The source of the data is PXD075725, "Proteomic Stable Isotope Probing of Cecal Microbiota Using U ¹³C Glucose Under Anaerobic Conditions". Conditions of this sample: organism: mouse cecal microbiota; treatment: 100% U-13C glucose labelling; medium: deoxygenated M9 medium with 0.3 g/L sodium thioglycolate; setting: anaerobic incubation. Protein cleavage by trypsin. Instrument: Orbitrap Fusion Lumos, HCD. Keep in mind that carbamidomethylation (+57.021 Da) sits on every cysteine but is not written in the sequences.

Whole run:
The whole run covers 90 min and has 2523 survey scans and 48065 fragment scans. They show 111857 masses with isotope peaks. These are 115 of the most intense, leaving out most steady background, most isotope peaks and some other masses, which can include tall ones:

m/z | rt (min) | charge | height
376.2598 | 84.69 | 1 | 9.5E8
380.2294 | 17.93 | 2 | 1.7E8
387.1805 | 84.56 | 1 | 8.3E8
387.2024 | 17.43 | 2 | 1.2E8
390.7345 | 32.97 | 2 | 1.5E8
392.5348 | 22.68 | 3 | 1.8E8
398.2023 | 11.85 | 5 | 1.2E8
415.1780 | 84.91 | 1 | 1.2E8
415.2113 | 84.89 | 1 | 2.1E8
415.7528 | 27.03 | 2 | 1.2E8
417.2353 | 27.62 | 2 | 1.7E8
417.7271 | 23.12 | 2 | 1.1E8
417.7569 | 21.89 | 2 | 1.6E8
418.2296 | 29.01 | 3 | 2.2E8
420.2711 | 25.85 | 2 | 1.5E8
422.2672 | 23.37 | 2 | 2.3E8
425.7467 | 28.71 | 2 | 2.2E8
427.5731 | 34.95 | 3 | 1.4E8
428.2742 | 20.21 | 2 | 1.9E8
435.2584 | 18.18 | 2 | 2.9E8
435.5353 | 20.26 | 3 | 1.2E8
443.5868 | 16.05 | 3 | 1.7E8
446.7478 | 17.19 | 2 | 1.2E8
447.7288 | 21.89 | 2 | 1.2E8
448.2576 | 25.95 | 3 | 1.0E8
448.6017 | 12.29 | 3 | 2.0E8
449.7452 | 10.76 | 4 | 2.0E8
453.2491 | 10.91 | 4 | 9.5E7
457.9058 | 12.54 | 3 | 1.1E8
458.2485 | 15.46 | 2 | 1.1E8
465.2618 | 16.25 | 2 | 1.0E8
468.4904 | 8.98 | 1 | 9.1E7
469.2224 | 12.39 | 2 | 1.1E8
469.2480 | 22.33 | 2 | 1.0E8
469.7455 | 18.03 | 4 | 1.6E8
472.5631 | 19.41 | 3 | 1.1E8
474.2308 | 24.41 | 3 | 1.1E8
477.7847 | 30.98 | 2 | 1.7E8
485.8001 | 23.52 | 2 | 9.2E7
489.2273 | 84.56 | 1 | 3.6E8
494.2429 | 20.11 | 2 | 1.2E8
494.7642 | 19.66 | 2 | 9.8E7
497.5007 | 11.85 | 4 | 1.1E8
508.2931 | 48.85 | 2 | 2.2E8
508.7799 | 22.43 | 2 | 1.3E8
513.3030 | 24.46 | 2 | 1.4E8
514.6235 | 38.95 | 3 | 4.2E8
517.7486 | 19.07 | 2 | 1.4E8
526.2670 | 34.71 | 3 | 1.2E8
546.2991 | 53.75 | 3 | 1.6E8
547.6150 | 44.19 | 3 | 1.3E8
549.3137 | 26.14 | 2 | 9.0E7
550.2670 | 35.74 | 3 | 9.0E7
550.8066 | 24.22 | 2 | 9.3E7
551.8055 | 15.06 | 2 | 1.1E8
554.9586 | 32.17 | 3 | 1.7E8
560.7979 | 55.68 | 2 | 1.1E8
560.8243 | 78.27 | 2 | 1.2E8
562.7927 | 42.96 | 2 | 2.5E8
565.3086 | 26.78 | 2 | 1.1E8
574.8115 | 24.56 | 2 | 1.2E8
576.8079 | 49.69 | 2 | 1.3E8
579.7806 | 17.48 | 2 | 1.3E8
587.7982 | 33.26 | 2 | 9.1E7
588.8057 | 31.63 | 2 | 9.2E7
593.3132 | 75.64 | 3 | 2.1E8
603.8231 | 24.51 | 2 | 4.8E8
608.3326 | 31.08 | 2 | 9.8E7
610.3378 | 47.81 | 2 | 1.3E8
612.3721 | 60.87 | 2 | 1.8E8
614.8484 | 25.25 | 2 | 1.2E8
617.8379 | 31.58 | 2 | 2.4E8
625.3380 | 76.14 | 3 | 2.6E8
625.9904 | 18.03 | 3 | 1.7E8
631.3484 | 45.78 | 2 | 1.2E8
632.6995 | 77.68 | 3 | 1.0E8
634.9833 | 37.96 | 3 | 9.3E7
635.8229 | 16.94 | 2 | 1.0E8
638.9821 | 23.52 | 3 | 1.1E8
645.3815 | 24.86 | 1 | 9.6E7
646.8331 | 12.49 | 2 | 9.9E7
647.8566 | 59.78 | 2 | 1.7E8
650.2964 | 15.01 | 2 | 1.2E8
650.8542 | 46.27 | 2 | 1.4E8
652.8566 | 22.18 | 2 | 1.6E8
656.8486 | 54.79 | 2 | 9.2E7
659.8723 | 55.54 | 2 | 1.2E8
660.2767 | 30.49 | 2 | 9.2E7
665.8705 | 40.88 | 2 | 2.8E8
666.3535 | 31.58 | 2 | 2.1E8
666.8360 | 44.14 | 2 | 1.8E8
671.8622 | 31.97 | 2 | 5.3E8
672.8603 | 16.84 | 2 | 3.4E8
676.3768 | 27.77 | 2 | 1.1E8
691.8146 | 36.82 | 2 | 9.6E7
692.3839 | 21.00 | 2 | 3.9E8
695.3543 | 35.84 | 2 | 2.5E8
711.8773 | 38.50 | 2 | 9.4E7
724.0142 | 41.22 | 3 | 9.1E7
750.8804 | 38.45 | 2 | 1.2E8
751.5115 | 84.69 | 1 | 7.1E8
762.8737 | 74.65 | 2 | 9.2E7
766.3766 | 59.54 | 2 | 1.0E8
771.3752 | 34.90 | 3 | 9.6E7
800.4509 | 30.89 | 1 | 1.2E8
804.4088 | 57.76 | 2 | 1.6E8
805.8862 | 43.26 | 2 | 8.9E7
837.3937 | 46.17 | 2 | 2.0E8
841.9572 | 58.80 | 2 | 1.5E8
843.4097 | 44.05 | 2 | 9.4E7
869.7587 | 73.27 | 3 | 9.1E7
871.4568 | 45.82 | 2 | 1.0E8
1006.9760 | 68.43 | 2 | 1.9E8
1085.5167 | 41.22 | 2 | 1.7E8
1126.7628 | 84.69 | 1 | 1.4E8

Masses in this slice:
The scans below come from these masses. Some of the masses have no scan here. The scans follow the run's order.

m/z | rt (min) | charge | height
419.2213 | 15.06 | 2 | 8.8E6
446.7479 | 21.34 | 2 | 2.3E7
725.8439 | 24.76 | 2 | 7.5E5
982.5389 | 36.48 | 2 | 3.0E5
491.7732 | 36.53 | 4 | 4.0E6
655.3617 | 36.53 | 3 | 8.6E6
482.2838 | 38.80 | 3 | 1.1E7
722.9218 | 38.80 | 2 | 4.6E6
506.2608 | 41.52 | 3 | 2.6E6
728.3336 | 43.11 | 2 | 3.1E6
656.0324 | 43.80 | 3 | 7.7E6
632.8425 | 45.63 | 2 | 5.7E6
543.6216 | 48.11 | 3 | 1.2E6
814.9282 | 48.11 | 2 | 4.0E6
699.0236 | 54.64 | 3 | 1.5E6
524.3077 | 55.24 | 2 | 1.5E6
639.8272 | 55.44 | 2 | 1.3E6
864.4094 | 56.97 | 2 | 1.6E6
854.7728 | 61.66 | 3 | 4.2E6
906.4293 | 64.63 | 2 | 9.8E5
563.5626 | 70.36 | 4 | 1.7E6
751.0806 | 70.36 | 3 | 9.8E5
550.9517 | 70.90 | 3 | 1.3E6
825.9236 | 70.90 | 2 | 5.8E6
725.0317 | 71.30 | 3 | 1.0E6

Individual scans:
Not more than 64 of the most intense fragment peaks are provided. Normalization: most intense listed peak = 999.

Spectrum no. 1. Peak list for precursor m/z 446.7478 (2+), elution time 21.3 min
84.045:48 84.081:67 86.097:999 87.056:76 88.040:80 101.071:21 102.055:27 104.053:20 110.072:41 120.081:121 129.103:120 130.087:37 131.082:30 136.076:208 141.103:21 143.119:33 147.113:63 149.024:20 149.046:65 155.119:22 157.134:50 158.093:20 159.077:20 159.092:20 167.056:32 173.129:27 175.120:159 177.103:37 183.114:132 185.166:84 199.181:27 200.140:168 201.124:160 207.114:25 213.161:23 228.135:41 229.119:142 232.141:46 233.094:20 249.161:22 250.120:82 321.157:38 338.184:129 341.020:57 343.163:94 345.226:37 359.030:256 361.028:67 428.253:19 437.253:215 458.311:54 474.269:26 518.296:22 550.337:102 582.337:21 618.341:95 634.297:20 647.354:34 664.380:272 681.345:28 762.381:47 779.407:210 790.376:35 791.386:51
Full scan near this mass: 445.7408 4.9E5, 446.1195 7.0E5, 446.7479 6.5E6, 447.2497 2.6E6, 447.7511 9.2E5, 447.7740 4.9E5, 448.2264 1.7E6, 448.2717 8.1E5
Fragment ions: y1 +R = 175.120 | y2 +Y = 338.184 | y3 +V = 437.253 | y4 +L = 550.337 | y5 +N = 664.380 | y6 +D = 779.407 | b2 +LD = 229.119 | b3 +N = 343.163 | y1-NH3 = 158.093 | y2-NH3 = 321.157 | y5-NH3 = 647.354 | y6-NH3 = 762.381 | a2 = 201.124 | internal LV-CO = 185.166 | internal NL-CO = 200.140 | internal LV = 213.161 | internal NL = 228.135 | Imm-L/I = 86.097 | Imm-N = 87.056 | Imm-D = 88.040 | Imm-Y = 136.076
Leading candidate: LDNLVYR
Confidence in the match: fair
Close rivals: LDNIVYR [speculative]
The sequence fits with Ile and with Leu.

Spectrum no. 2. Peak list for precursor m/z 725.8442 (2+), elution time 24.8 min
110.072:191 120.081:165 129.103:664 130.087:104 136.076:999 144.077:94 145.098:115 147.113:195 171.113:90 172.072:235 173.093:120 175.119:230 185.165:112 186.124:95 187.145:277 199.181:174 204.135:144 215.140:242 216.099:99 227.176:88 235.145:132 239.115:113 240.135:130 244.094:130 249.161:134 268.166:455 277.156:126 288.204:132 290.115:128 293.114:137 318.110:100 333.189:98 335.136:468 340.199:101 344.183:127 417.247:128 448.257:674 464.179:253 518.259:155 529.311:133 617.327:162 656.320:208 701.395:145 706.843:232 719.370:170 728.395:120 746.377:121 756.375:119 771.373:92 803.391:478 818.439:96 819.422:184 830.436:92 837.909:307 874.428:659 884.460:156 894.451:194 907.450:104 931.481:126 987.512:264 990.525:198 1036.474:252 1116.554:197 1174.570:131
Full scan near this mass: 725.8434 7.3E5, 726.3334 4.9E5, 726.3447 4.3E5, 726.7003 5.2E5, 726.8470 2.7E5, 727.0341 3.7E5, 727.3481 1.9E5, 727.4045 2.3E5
Fragment ions: y1 +K = 147.113 | y4 +NGV = 417.247 | y6 +AE = 617.327 | y7 +E = 746.377 | y8 +G = 803.391 | y9 +A = 874.428 | y10 +I = 987.512 | y11 +E = 1116.554 | b2 +NG = 172.072 | b3 +Y = 335.136 | b4 +E = 464.179 | y1-H2O = 129.103 | y1-NH3 = 130.087 | b3-NH3 = 318.110 | a2 = 144.077 | Imm-Y = 136.076
Leading candidate: NGYEIAGEAENGVK
Confidence in the match: firm

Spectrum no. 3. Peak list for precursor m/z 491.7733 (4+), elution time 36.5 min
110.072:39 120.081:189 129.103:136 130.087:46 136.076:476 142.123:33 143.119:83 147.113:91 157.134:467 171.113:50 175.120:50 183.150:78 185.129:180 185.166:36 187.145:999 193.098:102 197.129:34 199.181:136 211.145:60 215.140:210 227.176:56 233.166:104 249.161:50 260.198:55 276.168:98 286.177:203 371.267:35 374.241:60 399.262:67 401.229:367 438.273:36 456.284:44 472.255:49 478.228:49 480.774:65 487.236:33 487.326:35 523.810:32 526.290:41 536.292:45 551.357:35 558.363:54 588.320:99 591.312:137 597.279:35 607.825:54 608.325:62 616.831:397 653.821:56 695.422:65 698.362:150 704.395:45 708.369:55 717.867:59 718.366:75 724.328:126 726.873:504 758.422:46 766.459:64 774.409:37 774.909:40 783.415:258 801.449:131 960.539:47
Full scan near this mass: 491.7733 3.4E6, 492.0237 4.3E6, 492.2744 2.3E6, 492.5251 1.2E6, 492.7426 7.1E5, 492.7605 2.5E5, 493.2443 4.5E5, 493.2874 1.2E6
Fragment ions: y1 +K = 147.113 | y2 +L = 260.198 | y3 +N = 374.241 | y4 +L = 487.326 | y5 +A = 558.363 | y6 +H = 695.422 | y7 +A = 766.459 | y9 +GH = 960.539 | y9²⁺ = 480.774 | y11²⁺ +SQ = 588.320 | y12²⁺ +G = 616.831 | y13²⁺ +Y = 698.362 | y14²⁺ +G = 726.873 | y15²⁺ +I = 783.415 | b2 +TI = 215.140 | b3 +A = 286.177 | b4 +I = 399.262 | y1-H2O = 129.103 | y1-NH3 = 130.087 | y10-NH3²⁺ = 536.292 | y12-H2O²⁺ = 607.825 | y14-H2O²⁺ = 717.867 | y14-NH3²⁺ = 718.366 | y15-H2O²⁺ = 774.409 | y15-NH3²⁺ = 774.909 | b2-H2O = 197.129 | b6-H2O = 551.357 | a2 = 187.145 | a4 = 371.267 | internal IG-CO = 143.119 | internal IA-CO = 157.134 | internal IG = 171.113 | internal IA = 185.129 | internal II-CO = 199.181 | internal II = 227.176 | Imm-H = 110.072 | Imm-Y = 136.076 | y12-H2O²⁺ 13C = 608.325
Leading candidate: TIAIIGYGSQGHAHALNLK
Confidence in the match: firm

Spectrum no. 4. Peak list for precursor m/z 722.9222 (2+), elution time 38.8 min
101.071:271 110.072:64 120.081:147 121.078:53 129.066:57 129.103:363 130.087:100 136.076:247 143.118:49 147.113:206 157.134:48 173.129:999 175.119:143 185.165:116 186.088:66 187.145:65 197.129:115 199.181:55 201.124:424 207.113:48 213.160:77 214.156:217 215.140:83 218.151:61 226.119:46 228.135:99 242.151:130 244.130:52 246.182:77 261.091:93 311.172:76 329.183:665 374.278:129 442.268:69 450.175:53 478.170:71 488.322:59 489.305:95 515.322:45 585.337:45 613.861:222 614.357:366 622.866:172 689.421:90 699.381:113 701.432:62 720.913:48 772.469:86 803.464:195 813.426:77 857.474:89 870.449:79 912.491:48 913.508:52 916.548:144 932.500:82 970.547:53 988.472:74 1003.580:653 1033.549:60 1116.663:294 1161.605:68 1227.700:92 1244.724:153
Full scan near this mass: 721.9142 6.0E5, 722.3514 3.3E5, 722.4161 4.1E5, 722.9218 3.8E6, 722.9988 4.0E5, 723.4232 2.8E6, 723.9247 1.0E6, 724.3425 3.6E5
Fragment ions: y1 +K = 147.113 | y2 +V = 246.182 | y3 +K = 374.278 | y4 +D = 489.305 | y6 +SI = 689.421 | y7 +N = 803.464 | y8 +L = 916.548 | y9 +S = 1003.580 | y10 +I = 1116.663 | y11 +Q = 1244.724 | y11²⁺ = 622.866 | b2 +TV = 201.124 | b3 +Q = 329.183 | b4 +I = 442.268 | y1-H2O = 129.103 | y1-NH3 = 130.087 | y11-NH3 = 1227.700 | y11-H2O²⁺ = 613.861 | y11-NH3²⁺ = 614.357 | b3-H2O = 311.172 | a2 = 173.129 | internal QI-CO = 214.156 | internal VQ = 228.135 | internal QI = 242.151 | internal DK = 244.130 | Imm-Q = 101.071
Leading candidate: TVQISLNSIDKVK
Confidence in the match: firm

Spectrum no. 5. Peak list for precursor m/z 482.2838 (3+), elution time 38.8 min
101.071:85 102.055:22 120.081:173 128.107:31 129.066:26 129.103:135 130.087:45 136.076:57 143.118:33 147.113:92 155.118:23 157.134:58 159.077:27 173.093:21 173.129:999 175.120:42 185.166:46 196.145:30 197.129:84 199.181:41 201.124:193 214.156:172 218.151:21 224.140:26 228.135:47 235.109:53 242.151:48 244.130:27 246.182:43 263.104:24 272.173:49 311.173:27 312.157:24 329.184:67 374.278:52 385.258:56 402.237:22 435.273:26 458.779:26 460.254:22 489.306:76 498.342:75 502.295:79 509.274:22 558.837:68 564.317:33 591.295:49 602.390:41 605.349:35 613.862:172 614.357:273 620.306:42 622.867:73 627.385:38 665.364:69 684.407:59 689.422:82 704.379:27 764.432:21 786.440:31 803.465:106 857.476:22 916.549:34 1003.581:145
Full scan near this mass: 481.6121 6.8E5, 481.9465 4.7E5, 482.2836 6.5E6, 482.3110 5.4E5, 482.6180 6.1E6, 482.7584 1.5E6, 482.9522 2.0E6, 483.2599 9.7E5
The same neutral mass as scan 4, in a different charge state and at about the same time. Recurring here: scan 4's y2, y3, y4, y6, y7, y8, y9 and y11²⁺.
Fragment ions: y1 +K = 147.113 | y2 +V = 246.182 | y3 +K = 374.278 | y4 +D = 489.306 | y5 +I = 602.390 | y6 +S = 689.422 | y7 +N = 803.465 | y7²⁺ = 402.237 | y8 +L = 916.549 | y8²⁺ = 458.779 | y9 +S = 1003.581 | y9²⁺ = 502.295 | y10²⁺ +I = 558.837 | y11²⁺ +Q = 622.867 | b2 +TV = 201.124 | b3 +Q = 329.184 | y1-H2O = 129.103 | y1-NH3 = 130.087 | y7-NH3 = 786.440 | y11-H2O²⁺ = 613.862 | y11-NH3²⁺ = 614.357 | b3-H2O = 311.173 | b3-NH3 = 312.157 | a2 = 173.129 | internal QI-CO = 214.156 | internal VQ = 228.135 | internal QI = 242.151 | internal DK = 244.130 | Imm-Q = 101.071
Leading candidate: TVQISLNSIDKVK
Confidence in the match: firm
Apparently also in the isolation window: EAVTELFR (2+, m/z 482.76): y1 = 175.120 | y3 = 435.273 | y4 = 564.317 | y5 = 665.364 | y6 = 764.432

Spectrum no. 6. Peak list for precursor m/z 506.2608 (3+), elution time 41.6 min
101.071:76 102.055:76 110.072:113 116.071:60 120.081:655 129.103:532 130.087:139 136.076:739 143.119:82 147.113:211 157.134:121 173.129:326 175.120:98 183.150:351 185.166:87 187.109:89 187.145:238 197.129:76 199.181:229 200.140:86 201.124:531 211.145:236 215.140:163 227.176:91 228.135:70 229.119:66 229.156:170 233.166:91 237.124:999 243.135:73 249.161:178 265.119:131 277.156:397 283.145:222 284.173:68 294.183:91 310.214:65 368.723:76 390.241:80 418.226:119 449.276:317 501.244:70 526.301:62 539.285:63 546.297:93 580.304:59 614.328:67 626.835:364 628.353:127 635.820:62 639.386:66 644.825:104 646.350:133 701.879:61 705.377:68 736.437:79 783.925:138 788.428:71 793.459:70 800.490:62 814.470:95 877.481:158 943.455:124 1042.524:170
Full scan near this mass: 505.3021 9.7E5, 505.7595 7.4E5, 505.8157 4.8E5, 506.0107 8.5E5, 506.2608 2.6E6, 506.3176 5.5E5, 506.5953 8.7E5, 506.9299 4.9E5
Fragment ions: y1 +K = 147.113 | y2 +F = 294.183 | y7 = 943.455 | y8 +V = 1042.524 | y10²⁺ +PL = 626.835 | y10³⁺ = 418.226 | b2 +TY = 265.119 | y1-H2O = 129.103 | y1-NH3 = 130.087 | y2-NH3 = 277.156 | a2 = 237.124 | internal PLV = 310.214 | internal PLVND = 539.285 | Imm-E = 102.055 | Imm-F = 120.081 | Imm-Y = 136.076
Leading candidate: TYPLVNDYEKFK
Confidence in the match: good

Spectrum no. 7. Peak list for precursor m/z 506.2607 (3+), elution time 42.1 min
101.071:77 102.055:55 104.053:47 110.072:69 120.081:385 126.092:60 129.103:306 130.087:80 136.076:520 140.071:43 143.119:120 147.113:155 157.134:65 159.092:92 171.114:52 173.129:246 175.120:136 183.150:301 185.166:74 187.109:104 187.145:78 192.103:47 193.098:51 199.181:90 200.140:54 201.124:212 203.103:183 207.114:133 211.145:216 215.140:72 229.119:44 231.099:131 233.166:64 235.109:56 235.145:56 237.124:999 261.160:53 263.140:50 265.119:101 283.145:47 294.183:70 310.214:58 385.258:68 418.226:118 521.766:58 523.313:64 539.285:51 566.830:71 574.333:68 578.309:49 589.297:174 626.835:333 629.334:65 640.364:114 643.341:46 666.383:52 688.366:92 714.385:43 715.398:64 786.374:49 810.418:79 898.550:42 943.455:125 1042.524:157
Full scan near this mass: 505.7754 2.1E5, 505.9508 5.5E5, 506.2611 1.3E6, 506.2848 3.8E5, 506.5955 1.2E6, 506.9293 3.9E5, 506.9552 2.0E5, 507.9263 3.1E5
The same precursor as scan 6. Recurring here: that scan's b2, y1, y2, y7, y8, y10²⁺ and y10³⁺.
Fragment ions: y1 +K = 147.113 | y2 +F = 294.183 | y5 +YEK = 714.385 | y7 +ND = 943.455 | y8 +V = 1042.524 | y8²⁺ = 521.766 | y9²⁺ +L = 578.309 | y10²⁺ +P = 626.835 | y10³⁺ = 418.226 | b2 +TY = 265.119 | b6 = 688.366 | y1-H2O = 129.103 | y1-NH3 = 130.087 | b7-NH3 = 786.374 | a2 = 237.124 | internal PL-CO = 183.150 | internal PL = 211.145 | internal PLV = 310.214 | internal PLVND = 539.285 | Imm-E = 102.055 | Imm-F = 120.081 | Imm-Y = 136.076
Leading candidate: TYPLVNDYEKFK
Confidence in the match: firm

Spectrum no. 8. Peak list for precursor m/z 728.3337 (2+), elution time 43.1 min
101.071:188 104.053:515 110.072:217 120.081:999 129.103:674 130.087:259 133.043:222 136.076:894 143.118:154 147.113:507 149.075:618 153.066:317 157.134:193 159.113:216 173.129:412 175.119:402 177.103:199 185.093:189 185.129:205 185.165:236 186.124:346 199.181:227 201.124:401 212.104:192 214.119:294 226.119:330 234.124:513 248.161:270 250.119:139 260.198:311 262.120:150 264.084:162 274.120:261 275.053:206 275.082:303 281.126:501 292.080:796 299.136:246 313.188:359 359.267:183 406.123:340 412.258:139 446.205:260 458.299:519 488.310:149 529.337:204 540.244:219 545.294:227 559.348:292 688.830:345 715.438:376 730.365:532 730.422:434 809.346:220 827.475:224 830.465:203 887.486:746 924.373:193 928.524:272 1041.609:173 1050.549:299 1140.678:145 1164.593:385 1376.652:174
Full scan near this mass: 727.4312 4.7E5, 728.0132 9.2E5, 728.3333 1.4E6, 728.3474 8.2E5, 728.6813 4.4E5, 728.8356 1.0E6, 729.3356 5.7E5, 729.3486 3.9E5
Fragment ions: y1 +K = 147.113 | y2 +L = 260.198 | y3 +V = 359.267 | y4 +E = 488.310 | y5 +A = 559.348 | y7 +GV = 715.438 | y8 +D = 830.465 | y9 +G = 887.486 | y10 +Y = 1050.549 | y11 +N = 1164.593 | b2 +MC = 292.080 | b3 +N = 406.123 | y1-H2O = 129.103 | y1-NH3 = 130.087 | a2 = 264.084 | Imm-M = 104.053 | Imm-C(cam) = 133.043 | Imm-Y = 136.076
Leading candidate: MCNYGDGVAEVLK
Confidence in the match: firm

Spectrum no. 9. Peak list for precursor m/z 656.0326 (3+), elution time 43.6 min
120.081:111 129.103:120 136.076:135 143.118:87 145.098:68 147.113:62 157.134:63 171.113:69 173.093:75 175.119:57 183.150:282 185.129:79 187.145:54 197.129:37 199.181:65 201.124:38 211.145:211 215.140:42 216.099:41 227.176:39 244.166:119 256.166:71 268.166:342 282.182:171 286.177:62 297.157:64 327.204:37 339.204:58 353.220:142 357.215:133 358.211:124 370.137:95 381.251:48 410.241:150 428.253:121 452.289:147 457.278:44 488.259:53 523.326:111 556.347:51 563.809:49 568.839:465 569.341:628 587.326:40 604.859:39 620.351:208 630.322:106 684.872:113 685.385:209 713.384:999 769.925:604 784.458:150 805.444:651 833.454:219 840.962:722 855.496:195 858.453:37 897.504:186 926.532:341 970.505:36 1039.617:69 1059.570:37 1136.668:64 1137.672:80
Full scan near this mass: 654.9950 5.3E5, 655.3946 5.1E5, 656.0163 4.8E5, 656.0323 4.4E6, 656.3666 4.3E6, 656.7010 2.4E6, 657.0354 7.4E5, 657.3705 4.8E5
Fragment ions: y1 +R = 175.119 | y4 +AQN = 488.259 | y5 +V = 587.326 | y9 = 970.505 | y10²⁺ +R = 563.809 | y11²⁺ +L = 620.351 | y12²⁺ +E = 684.872 | y13²⁺ +G = 713.384 | y14²⁺ +L = 769.925 | y15²⁺ +A = 805.444 | y16²⁺ +A = 840.962 | y17²⁺ +I = 897.504 | b2 +AT = 173.093 | b3 +I = 286.177 | b4 +A = 357.215 | b5 +A = 428.253 | b3-H2O = 268.166 | b4-H2O = 339.204 | b5-H2O = 410.241 | b6-H2O = 523.326 | a2 = 145.098 | internal LG-CO = 143.118 | internal IA-CO = 157.134 | internal LG = 171.113 | internal IA = 185.129 | internal TI-CO = 187.145 | internal TI-H2O = 197.129 | internal TI = 215.140 | internal IAA = 256.166 | internal PAQ = 297.157
Leading candidate: ATIAALGELRSPAQVAQNR
Confidence in the match: firm

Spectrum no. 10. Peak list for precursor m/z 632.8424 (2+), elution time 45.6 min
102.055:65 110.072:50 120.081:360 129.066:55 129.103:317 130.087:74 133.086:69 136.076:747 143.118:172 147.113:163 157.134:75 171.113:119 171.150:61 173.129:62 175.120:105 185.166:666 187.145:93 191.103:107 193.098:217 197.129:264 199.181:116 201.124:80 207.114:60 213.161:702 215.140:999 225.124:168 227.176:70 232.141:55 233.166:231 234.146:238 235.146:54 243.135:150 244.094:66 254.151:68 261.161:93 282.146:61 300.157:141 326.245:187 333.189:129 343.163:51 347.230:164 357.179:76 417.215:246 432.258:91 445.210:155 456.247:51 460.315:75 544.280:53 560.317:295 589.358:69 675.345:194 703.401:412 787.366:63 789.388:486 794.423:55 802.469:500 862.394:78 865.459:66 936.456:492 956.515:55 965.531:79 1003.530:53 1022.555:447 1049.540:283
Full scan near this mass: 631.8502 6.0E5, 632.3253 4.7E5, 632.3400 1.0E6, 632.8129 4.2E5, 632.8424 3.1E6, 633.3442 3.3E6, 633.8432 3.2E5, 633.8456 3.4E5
Fragment ions: y1 +K = 147.113 | y2 +S = 234.146 | y3 +I = 347.230 | y4 +I = 460.315 | y5 +E = 589.358 | y6 +N = 703.401 | y7 +V = 802.469 | y8 +Y = 965.531 | y9 +G = 1022.555 | b2 +EI = 243.135 | b3 +G = 300.157 | y1-H2O = 129.103 | y1-NH3 = 130.087 | b2-H2O = 225.124 | b3-H2O = 282.146 | b4-H2O = 445.210 | b5-H2O = 544.280 | b7-H2O = 787.366 | a1 = 102.055 | a2 = 215.140 | internal VNE = 343.163 | internal NEI = 357.179 | internal VNEI = 456.247 | Imm-Y = 136.076
Leading candidate: EIGYVNEIISK
Confidence in the match: tentative
Close rivals: EIGYVNEILSK [tentative]
The sequence fits with Ile and with Leu.

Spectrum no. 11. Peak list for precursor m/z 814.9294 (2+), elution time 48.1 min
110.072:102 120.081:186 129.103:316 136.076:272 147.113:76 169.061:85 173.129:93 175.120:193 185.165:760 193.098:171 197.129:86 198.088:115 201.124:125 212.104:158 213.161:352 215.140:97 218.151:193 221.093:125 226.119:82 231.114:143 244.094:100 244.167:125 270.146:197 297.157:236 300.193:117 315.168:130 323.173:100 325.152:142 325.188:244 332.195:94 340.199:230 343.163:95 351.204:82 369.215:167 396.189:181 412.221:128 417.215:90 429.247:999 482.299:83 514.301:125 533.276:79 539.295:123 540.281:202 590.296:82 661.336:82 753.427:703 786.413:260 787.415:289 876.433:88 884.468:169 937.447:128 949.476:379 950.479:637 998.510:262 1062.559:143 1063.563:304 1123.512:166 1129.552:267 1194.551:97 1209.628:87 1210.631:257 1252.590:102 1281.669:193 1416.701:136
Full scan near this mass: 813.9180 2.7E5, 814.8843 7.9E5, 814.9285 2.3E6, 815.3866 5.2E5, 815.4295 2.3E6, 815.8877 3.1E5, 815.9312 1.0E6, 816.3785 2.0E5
Fragment ions: y2 +KA = 218.151 | y3 +N = 332.195 | y4 +P = 429.247 | y7 +PVQ = 753.427 | y8 +M = 884.468 | y9 +N = 998.510 | y10 +M = 1129.552 | y13 +SSL = 1416.701 | b2 +LV = 213.161 | b3 +S = 300.193 | b8 = 876.433 | y2-NH3 = 201.124 | y3-NH3 = 315.168 | y4-NH3 = 412.221 | y5-NH3 = 540.281 | b4-H2O = 369.215 | b5-H2O = 482.299 | a2 = 185.165 | internal PVQ = 325.188 | internal PNK = 340.199
Leading candidate: LVSSLMNMPVQPNKA
Confidence in the match: firm

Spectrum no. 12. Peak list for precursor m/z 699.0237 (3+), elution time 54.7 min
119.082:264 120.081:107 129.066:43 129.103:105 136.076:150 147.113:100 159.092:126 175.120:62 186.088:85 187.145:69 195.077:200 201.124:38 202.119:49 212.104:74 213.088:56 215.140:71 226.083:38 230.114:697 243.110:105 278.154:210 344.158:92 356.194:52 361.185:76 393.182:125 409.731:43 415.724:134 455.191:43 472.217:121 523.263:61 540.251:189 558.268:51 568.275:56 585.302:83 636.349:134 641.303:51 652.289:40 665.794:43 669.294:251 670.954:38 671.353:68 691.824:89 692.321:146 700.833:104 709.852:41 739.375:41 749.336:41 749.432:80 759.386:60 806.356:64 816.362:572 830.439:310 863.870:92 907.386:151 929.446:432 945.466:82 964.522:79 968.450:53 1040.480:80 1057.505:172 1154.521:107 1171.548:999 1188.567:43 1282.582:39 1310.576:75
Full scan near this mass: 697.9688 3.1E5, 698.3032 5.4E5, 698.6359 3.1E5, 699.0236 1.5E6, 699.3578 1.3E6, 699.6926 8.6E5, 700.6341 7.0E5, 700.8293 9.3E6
Fragment ions: y1 +R = 175.120 | y8 = 830.439 | y8²⁺ = 415.724 | y9 +D = 945.466 | y11 +GW = 1188.567 | b6 = 523.263 | b7 +I = 636.349 | b8 +I = 749.432 | b11 +SAG = 964.522 | y11-NH3 = 1171.548 | b9-H2O²⁺ = 409.731 | Imm-W = 159.092
Leading candidate: AHGSVAIISAGWDPGSDSIVR
Confidence in the match: good

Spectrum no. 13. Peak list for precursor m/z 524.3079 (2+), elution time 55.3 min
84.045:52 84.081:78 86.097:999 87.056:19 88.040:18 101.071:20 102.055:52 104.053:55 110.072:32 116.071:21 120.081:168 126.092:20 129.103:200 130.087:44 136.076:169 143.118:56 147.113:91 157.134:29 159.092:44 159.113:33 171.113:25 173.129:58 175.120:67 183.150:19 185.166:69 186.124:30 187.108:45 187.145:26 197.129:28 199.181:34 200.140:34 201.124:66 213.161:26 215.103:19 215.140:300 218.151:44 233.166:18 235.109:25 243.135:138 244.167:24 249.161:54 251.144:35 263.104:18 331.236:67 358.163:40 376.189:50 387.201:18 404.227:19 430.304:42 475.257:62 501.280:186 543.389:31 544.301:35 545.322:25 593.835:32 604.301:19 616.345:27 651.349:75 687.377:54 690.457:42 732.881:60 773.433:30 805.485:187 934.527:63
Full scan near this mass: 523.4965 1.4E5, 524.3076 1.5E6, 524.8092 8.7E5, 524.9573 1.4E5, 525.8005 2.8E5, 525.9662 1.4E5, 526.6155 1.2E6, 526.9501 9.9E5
Fragment ions: y1 +K = 147.113 | y2 +A = 218.151 | y3 +I = 331.236 | y4 +V = 430.304 | y5 +L = 543.389 | y6 +F = 690.457 | y7 +D = 805.485 | y8 +E = 934.527 | b2 +LE = 243.135 | b3 +D = 358.163 | y1-H2O = 129.103 | y1-NH3 = 130.087 | y2-H2O = 200.140 | y2-NH3 = 201.124 | a2 = 215.140 | internal LV-CO = 185.166 | internal LV = 213.161 | internal DF-CO = 235.109 | internal DF = 263.104 | internal DFL = 376.189 | internal DFLV = 475.257 | Imm-E-H2O = 84.045 | Imm-K-NH3 = 84.081 | Imm-L/I = 86.097 | Imm-D = 88.040 | Imm-E = 102.055 | Imm-F = 120.081
Leading candidate: LEDFLVIAK
Confidence in the match: firm

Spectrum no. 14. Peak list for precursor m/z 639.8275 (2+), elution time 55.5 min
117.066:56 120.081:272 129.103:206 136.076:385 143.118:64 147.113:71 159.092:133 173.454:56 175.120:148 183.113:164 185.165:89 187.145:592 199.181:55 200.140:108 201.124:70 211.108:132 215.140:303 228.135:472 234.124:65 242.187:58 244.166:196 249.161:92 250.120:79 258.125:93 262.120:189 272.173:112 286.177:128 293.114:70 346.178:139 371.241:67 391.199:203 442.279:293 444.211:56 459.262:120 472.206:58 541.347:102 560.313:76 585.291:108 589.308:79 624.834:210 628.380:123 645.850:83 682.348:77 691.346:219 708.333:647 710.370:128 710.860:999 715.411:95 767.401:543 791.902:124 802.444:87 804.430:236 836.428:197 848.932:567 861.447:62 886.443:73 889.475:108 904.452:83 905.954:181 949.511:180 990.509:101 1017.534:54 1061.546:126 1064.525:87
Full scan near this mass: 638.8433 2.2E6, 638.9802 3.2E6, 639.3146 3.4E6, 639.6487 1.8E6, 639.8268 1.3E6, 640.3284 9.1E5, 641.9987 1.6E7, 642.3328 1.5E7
Fragment ions: y1 +K = 147.113 | y7 = 904.452 | y8 +I = 1017.534 | b2 +FN = 262.120 | y1-H2O = 129.103 | y7-H2O = 886.443 | y7-NH3²⁺ = 444.211 | a2 = 234.124 | Imm-F = 120.081 | Imm-W = 159.092
Leading candidate: FNINNLEWTK
Confidence in the match: tentative

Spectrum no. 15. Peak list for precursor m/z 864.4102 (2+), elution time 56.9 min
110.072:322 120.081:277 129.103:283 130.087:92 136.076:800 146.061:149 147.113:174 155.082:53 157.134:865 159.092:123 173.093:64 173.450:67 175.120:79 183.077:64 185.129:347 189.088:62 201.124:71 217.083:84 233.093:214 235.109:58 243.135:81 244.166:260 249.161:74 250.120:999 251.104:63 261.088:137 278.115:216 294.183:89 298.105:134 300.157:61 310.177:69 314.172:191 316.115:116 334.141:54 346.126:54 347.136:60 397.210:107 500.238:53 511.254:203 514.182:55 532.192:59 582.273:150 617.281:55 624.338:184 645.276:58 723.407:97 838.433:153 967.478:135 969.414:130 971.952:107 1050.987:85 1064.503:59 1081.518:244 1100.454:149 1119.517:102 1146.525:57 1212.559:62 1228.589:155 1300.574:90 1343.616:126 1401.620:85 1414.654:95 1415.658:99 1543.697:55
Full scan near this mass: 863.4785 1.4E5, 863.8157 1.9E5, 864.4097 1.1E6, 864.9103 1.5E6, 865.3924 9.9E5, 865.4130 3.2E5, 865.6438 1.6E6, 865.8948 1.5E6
Fragment ions: y1 +K = 147.113 | y2 +Y = 310.177 | y3 +S = 397.210 | y4 +N = 511.254 | y5 +L = 624.338 | y6 +V = 723.407 | y7 +D = 838.433 | y8 +E = 967.478 | y9 +N = 1081.518 | y10 +F = 1228.589 | y11 +D = 1343.616 | y12 +A = 1414.654 | y13 +E = 1543.697 | b2 +AI = 185.129 | b3 +E = 314.172 | b5 +AD = 500.238 | y1-H2O = 129.103 | y1-NH3 = 130.087 | y9-NH3 = 1064.503 | b13-NH3 = 1401.620 | a2 = 157.134 | internal SY-H2O = 233.093 | internal IE = 243.135 | internal SY = 251.104 | internal EAD-H2O = 298.105 | internal EAD = 316.115 | internal ADF = 334.141 | Imm-F = 120.081 | Imm-Y = 136.076 | y12 13C = 1415.658
Leading candidate: AIEADFNEDVLNSYK
Confidence in the match: firm

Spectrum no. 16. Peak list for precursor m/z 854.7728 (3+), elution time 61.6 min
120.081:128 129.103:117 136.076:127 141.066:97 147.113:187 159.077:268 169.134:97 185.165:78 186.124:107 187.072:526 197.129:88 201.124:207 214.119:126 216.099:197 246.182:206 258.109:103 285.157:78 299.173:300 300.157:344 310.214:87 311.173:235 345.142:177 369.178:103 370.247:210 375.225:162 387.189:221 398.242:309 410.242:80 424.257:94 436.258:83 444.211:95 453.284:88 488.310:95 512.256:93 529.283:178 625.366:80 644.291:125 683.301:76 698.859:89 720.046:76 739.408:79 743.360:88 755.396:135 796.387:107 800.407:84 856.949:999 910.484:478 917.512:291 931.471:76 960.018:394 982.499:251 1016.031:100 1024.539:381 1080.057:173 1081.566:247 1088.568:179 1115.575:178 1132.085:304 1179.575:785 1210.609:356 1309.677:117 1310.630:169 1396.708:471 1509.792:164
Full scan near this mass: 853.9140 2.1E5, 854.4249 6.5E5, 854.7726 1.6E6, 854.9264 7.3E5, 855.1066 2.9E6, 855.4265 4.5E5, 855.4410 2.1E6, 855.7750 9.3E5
Fragment ions: y1 +K = 147.113 | y2 +V = 246.182 | y3 +E = 375.225 | y4 +I = 488.310 | y5 +H = 625.366 | y6 +N = 739.408 | y8 +EN = 982.499 | y9 +V = 1081.566 | y10 +E = 1210.609 | y11 +V = 1309.677 | y12 +S = 1396.708 | y12²⁺ = 698.859 | y13 +I = 1509.792 | y13²⁺ = 755.396 | y16²⁺ +NPV = 910.484 | y17²⁺ +V = 960.018 | y18²⁺ +E = 1024.539 | y19²⁺ +Q = 1088.568 | y20²⁺ +S = 1132.085 | b2 +GE = 187.072 | b3 +L = 300.157 | b4 +S = 387.189 | b6 +QE = 644.291 | b7 +V = 743.360 | y1-H2O = 129.103 | y18-NH3²⁺ = 1016.031 | y19-NH3²⁺ = 1080.057 | b4-H2O = 369.178 | a2 = 159.077 | internal PV-CO = 169.134 | internal VN-CO = 186.124 | internal PV = 197.129 | internal LS = 201.124 | internal VN = 214.119 | internal SQ = 216.099 | internal QE = 258.109 | internal PVI = 310.214 | internal VNP = 311.173 | internal SQE = 345.142 | internal VNPV = 410.242 | internal NPVI = 424.257 | internal SQEV = 444.211
Leading candidate: GELSQEVNPVISVEVENNHIEVK
Confidence in the match: firm

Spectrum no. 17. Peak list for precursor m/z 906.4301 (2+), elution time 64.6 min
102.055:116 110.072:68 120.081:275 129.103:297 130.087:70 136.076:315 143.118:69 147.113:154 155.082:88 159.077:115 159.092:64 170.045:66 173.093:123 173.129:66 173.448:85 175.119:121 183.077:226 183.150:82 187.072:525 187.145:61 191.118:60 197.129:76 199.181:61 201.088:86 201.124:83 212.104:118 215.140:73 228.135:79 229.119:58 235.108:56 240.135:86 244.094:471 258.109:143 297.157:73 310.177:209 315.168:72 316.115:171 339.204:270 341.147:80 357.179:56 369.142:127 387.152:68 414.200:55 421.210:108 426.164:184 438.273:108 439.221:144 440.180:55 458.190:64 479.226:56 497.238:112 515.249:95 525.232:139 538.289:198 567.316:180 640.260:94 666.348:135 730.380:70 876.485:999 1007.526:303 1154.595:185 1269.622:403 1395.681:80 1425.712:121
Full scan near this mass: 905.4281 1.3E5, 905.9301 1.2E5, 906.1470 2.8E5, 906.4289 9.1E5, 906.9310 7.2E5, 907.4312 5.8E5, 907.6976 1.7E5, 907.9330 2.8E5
Fragment ions: y1 +K = 147.113 | y2 +Y = 310.177 | y3 +E = 439.221 | y4 +V = 538.289 | y5 +Q = 666.348 | y7 +PL = 876.485 | y8 +M = 1007.526 | y9 +F = 1154.595 | y10 +D = 1269.622 | y12 +GV = 1425.712 | b2 +EA = 201.088 | b3 +G = 258.109 | b4 +E = 387.152 | y1-H2O = 129.103 | y1-NH3 = 130.087 | y3-H2O = 421.210 | b2-H2O = 183.077 | b4-H2O = 369.142 | b5-H2O = 426.164 | b6-H2O = 525.232 | b7-H2O = 640.260 | a1 = 102.055 | a2 = 173.093 | internal GE-CO = 159.077 | internal GE = 187.072 | internal VE-CO = 201.124 | internal QV = 228.135 | internal VE = 229.119 | internal GEG = 244.094 | internal PLQ = 339.204 | internal QVE = 357.179 | internal PLQV = 438.273 | internal PLQVE = 567.316 | internal PLQVEY = 730.380 | Imm-F = 120.081 | Imm-Y = 136.076
Leading candidate: EAGEGVDFMPLQVEYK
Confidence in the match: firm

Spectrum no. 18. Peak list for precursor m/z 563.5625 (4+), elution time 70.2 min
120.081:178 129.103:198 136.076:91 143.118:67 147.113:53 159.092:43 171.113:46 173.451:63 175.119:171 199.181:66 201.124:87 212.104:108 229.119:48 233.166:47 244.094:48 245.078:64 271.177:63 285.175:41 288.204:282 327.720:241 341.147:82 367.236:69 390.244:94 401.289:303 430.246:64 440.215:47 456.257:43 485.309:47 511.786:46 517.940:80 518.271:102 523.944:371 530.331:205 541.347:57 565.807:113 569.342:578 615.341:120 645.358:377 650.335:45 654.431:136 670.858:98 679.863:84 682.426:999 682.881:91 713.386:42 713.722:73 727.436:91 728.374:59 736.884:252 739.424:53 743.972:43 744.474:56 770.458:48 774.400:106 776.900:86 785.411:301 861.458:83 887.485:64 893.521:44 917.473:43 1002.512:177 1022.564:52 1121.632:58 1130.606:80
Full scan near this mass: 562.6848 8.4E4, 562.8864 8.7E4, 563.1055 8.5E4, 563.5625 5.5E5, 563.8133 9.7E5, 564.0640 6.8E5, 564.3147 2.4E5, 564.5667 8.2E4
Fragment ions: y1 +R = 175.119 | y2 +I = 288.204 | y3 +I = 401.289 | y4 +E = 530.331 | y5 +D = 645.358 | y6 +E = 774.400 | y7 +L = 887.485 | y8 +D = 1002.512 | y9 +K = 1130.606 | y9²⁺ = 565.807 | y10²⁺ +V = 615.341 | y11²⁺ +E = 679.863 | y12²⁺ +N = 736.884 | y13²⁺ +P = 785.411 | y13³⁺ = 523.944 | y18³⁺ = 713.386 | b5 = 569.342 | b5²⁺ = 285.175 | b6 +L = 682.426 | b7²⁺ +P = 390.244 | b8 +N = 893.521 | b9 +E = 1022.564 | b9²⁺ = 511.786 | b10 +V = 1121.632 | b12²⁺ +KD = 682.881 | b13²⁺ +L = 739.424 | b15²⁺ +ED = 861.458 | y2-NH3 = 271.177 | y11-H2O²⁺ = 670.858 | y12-NH3²⁺ = 728.374 | y13-NH3²⁺ = 776.900 | b16-NH3²⁺ = 917.473 | a2 = 199.181 | a5 = 541.347 | a6 = 654.431 | internal EV-CO = 201.124 | internal PN = 212.104 | internal EV = 229.119 | internal NE = 244.094 | internal ED = 245.078 | internal PNE = 341.147 | internal PNEV = 440.215 | internal LRGE = 456.257 | y18³⁺ 13C = 713.722
Leading candidate: ILRGELPNEVKDLEDEIIR
Confidence in the match: firm

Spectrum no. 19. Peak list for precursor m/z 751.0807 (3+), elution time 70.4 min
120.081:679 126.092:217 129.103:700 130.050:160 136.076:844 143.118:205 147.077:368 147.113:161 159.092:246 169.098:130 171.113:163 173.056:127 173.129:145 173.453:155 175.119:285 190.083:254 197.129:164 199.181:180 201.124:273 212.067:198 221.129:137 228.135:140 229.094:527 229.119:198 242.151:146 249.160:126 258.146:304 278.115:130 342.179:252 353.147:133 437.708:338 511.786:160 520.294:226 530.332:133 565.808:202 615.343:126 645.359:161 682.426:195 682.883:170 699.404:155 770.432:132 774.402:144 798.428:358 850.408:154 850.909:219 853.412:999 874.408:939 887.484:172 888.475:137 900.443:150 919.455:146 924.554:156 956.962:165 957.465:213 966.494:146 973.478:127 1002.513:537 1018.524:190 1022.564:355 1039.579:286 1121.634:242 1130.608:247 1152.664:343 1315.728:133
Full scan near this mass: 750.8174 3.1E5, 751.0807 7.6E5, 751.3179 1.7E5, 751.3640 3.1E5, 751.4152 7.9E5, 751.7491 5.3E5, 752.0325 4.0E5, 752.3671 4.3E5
The same neutral mass as scan 18, in a different charge state and at about the same time. Shared peaks include that scan's y4, y5, y6, y7, y8, y9, y9²⁺ and y10²⁺.
Fragment ions: y1 +R = 175.119 | y4 +EII = 530.332 | y5 +D = 645.359 | y6 +E = 774.402 | y7 +L = 887.484 | y8 +D = 1002.513 | y9 +K = 1130.608 | y9²⁺ = 565.808 | y10²⁺ +V = 615.343 | b6 = 682.426 | b9 +PNE = 1022.564 | b9²⁺ = 511.786 | b10 +V = 1121.634 | b12²⁺ +KD = 682.883 | a2 = 199.181
Leading candidate: ILRGELPNEVKDLEDEIIR
Confidence in the match: firm

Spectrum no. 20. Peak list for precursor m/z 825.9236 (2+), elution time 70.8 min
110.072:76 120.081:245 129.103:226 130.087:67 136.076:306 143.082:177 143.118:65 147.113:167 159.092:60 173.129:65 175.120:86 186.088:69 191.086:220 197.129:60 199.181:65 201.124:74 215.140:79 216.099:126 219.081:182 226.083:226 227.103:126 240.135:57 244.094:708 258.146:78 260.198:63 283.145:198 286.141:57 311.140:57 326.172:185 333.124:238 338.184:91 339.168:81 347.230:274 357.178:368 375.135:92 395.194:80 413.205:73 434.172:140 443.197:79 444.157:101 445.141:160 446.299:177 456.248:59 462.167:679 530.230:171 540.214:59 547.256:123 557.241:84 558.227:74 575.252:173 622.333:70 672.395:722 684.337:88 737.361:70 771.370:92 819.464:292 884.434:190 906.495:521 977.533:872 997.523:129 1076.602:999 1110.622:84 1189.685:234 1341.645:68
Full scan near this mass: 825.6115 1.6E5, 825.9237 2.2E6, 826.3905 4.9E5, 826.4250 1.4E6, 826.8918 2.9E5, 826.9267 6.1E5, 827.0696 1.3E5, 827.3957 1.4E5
Fragment ions: y1 +K = 147.113 | y2 +L = 260.198 | y3 +S = 347.230 | y4 +V = 446.299 | y6 +PE = 672.395 | y7 +F = 819.464 | y8 +S = 906.495 | y9 +A = 977.533 | y10 +V = 1076.602 | y11 +I = 1189.685 | b2 +SM = 219.081 | b3 +N = 333.124 | b4 +E = 462.167 | b5 +I = 575.252 | y1-H2O = 129.103 | y1-NH3 = 130.087 | b4-H2O = 444.157 | b4-NH3 = 445.141 | b5-H2O = 557.241 | b5-NH3 = 558.227 | a2 = 191.086 | a4 = 434.172 | a5 = 547.256 | internal SL-CO = 173.129 | internal SL = 201.124 | internal NE-CO = 216.099 | internal NE-H2O = 226.083 | internal PE = 227.103 | internal VAS-H2O = 240.135 | internal NE = 244.094 | internal VAS = 258.146 | internal PEV = 326.172 | internal NEI-H2O = 339.168 | internal NEI = 357.178 | internal MNE = 375.135 | internal PEVS = 413.205 | internal NEIV = 456.248 | Imm-F = 120.081
Leading candidate: SMNEIVASFPEVSLK
Confidence in the match: firm

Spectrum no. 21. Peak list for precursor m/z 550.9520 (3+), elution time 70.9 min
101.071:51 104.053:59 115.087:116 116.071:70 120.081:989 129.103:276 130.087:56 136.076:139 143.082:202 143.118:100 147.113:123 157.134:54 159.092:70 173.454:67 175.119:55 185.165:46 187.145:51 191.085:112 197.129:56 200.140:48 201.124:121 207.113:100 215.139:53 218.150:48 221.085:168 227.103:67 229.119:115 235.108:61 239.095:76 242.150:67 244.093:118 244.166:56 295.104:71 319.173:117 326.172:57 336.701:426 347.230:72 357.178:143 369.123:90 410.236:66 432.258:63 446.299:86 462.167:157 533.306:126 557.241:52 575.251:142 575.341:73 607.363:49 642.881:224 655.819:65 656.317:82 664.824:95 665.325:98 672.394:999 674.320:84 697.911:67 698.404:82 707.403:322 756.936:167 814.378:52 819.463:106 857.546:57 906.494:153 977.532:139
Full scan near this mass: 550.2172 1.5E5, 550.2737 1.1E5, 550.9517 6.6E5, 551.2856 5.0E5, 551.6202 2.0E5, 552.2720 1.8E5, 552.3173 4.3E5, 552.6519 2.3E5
Same neutral mass as scan 20, in a different charge state and at about the same time. The peaks in common include scan 20's b5, y1, y3, y4, y6, y7, y8 and y9.
Fragment ions: y1 +K = 147.113 | y3 +SL = 347.230 | y4 +V = 446.299 | y5 +E = 575.341 | y6 +P = 672.394 | y6²⁺ = 336.701 | y7 +F = 819.463 | y7²⁺ = 410.236 | y8 +S = 906.494 | y9 +A = 977.532 | b4 = 462.167 | b5 +I = 575.251 | b6 +V = 674.320 | y1-H2O = 129.103 | y1-NH3 = 130.087 | y4-NH3²⁺ = 215.139 | b5-H2O = 557.241 | b8-H2O = 814.378 | a2 = 191.085 | internal SL = 201.124 | internal SF-CO = 207.113 | internal PE = 227.103 | internal EV = 229.119 | internal SF = 235.108 | internal NE = 244.093 | internal PEV = 326.172 | internal NEI = 357.178 | Imm-M = 104.053 | Imm-F = 120.081
Leading candidate: SMNEIVASFPEVSLK
Confidence in the match: firm

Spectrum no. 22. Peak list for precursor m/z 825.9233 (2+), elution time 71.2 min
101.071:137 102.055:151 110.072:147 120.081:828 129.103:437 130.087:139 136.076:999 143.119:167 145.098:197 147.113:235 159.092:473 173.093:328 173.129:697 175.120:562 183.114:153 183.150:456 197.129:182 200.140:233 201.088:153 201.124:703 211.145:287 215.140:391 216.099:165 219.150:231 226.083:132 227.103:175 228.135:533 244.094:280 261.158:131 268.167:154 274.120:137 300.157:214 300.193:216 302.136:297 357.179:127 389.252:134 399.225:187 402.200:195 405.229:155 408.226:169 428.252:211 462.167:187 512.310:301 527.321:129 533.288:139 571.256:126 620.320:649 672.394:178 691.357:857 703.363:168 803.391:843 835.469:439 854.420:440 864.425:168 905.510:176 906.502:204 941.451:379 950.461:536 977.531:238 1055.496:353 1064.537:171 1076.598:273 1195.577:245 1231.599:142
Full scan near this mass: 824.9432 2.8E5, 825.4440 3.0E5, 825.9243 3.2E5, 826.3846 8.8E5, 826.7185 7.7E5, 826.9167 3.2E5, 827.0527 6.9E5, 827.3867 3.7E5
The same precursor as scan 20 and at about the same time. Recurring here: that scan's b4, y1, y6, y8, y9 and y10.
Fragment ions: y1 +K = 147.113 | y6 = 672.394 | y8 +SF = 906.502 | y9 +A = 977.531 | y10 +V = 1076.598 | b4 = 462.167 | y1-H2O = 129.103 | y1-NH3 = 130.087 | Imm-E = 102.055 | Imm-F = 120.081
Leading candidate: SMNEIVASFPEVSLK
Confidence in the match: good

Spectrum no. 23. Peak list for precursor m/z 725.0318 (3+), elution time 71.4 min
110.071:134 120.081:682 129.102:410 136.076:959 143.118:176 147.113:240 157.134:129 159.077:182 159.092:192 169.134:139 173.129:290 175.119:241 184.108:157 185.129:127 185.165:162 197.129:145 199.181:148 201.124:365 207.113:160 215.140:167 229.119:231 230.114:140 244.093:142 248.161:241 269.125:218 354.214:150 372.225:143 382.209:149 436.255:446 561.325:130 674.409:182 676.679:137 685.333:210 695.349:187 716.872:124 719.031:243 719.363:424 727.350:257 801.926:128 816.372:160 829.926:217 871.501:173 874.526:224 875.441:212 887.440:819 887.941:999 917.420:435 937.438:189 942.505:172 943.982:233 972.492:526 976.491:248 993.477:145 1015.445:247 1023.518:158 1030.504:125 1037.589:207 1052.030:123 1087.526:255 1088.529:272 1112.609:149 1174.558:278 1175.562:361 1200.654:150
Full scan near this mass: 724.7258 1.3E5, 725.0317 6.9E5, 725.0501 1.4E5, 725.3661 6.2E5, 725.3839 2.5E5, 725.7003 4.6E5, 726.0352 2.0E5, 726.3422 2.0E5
Fragment ions: y1 +K = 147.113 | y2 +T = 248.161 | y5 +DVV = 561.325 | y6 +I = 674.409 | y8 +TV = 874.526 | y9 +Y = 1037.589 | y10 +Y = 1200.654 | y14²⁺ = 829.926 | y15²⁺ +D = 887.440 | y16²⁺ +I = 943.982 | y17²⁺ +G = 972.492 | b3 +AGT = 230.114 | y1-H2O = 129.102 | y4-NH3²⁺ = 215.140 | b4-H2O = 269.125 | b5-H2O = 382.209 | precursor-H2O³⁺ = 719.031 | precursor-NH3³⁺ = 719.363 | Imm-H = 110.071 | Imm-F = 120.081 | Imm-Y = 136.076 | y15²⁺ 13C = 887.941
Leading candidate: AGTGIDSFSHYYTVIDVVTK
Confidence in the match: firm

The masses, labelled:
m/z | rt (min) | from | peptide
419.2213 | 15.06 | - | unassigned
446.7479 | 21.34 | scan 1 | LDNLVYR (I or L uncertain)
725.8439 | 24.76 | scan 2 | NGYEIAGEAENGVK
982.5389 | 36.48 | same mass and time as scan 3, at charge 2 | TIAIIGYGSQGHAHALNLK
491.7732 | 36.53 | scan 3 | TIAIIGYGSQGHAHALNLK
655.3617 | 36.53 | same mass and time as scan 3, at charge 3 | TIAIIGYGSQGHAHALNLK
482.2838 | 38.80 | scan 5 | TVQISLNSIDKVK
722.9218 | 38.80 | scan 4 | TVQISLNSIDKVK
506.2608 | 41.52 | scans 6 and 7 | TYPLVNDYEKFK
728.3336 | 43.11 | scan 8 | MCNYGDGVAEVLK
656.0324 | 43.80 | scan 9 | ATIAALGELRSPAQVAQNR
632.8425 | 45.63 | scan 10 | EIGYVNEIISK (I or L uncertain)
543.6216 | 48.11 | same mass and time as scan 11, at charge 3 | LVSSLMNMPVQPNKA
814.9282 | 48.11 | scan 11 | LVSSLMNMPVQPNKA
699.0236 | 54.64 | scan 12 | AHGSVAIISAGWDPGSDSIVR
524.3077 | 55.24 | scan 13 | LEDFLVIAK
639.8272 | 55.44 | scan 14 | FNINNLEWTK (only a guess)
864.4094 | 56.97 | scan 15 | AIEADFNEDVLNSYK
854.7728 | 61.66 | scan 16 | GELSQEVNPVISVEVENNHIEVK
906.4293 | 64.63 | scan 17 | EAGEGVDFMPLQVEYK
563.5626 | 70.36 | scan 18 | ILRGELPNEVKDLEDEIIR
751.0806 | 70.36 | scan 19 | ILRGELPNEVKDLEDEIIR
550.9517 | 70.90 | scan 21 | SMNEIVASFPEVSLK
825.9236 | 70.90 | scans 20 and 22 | SMNEIVASFPEVSLK
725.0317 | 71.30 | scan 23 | AGTGIDSFSHYYTVIDVVTK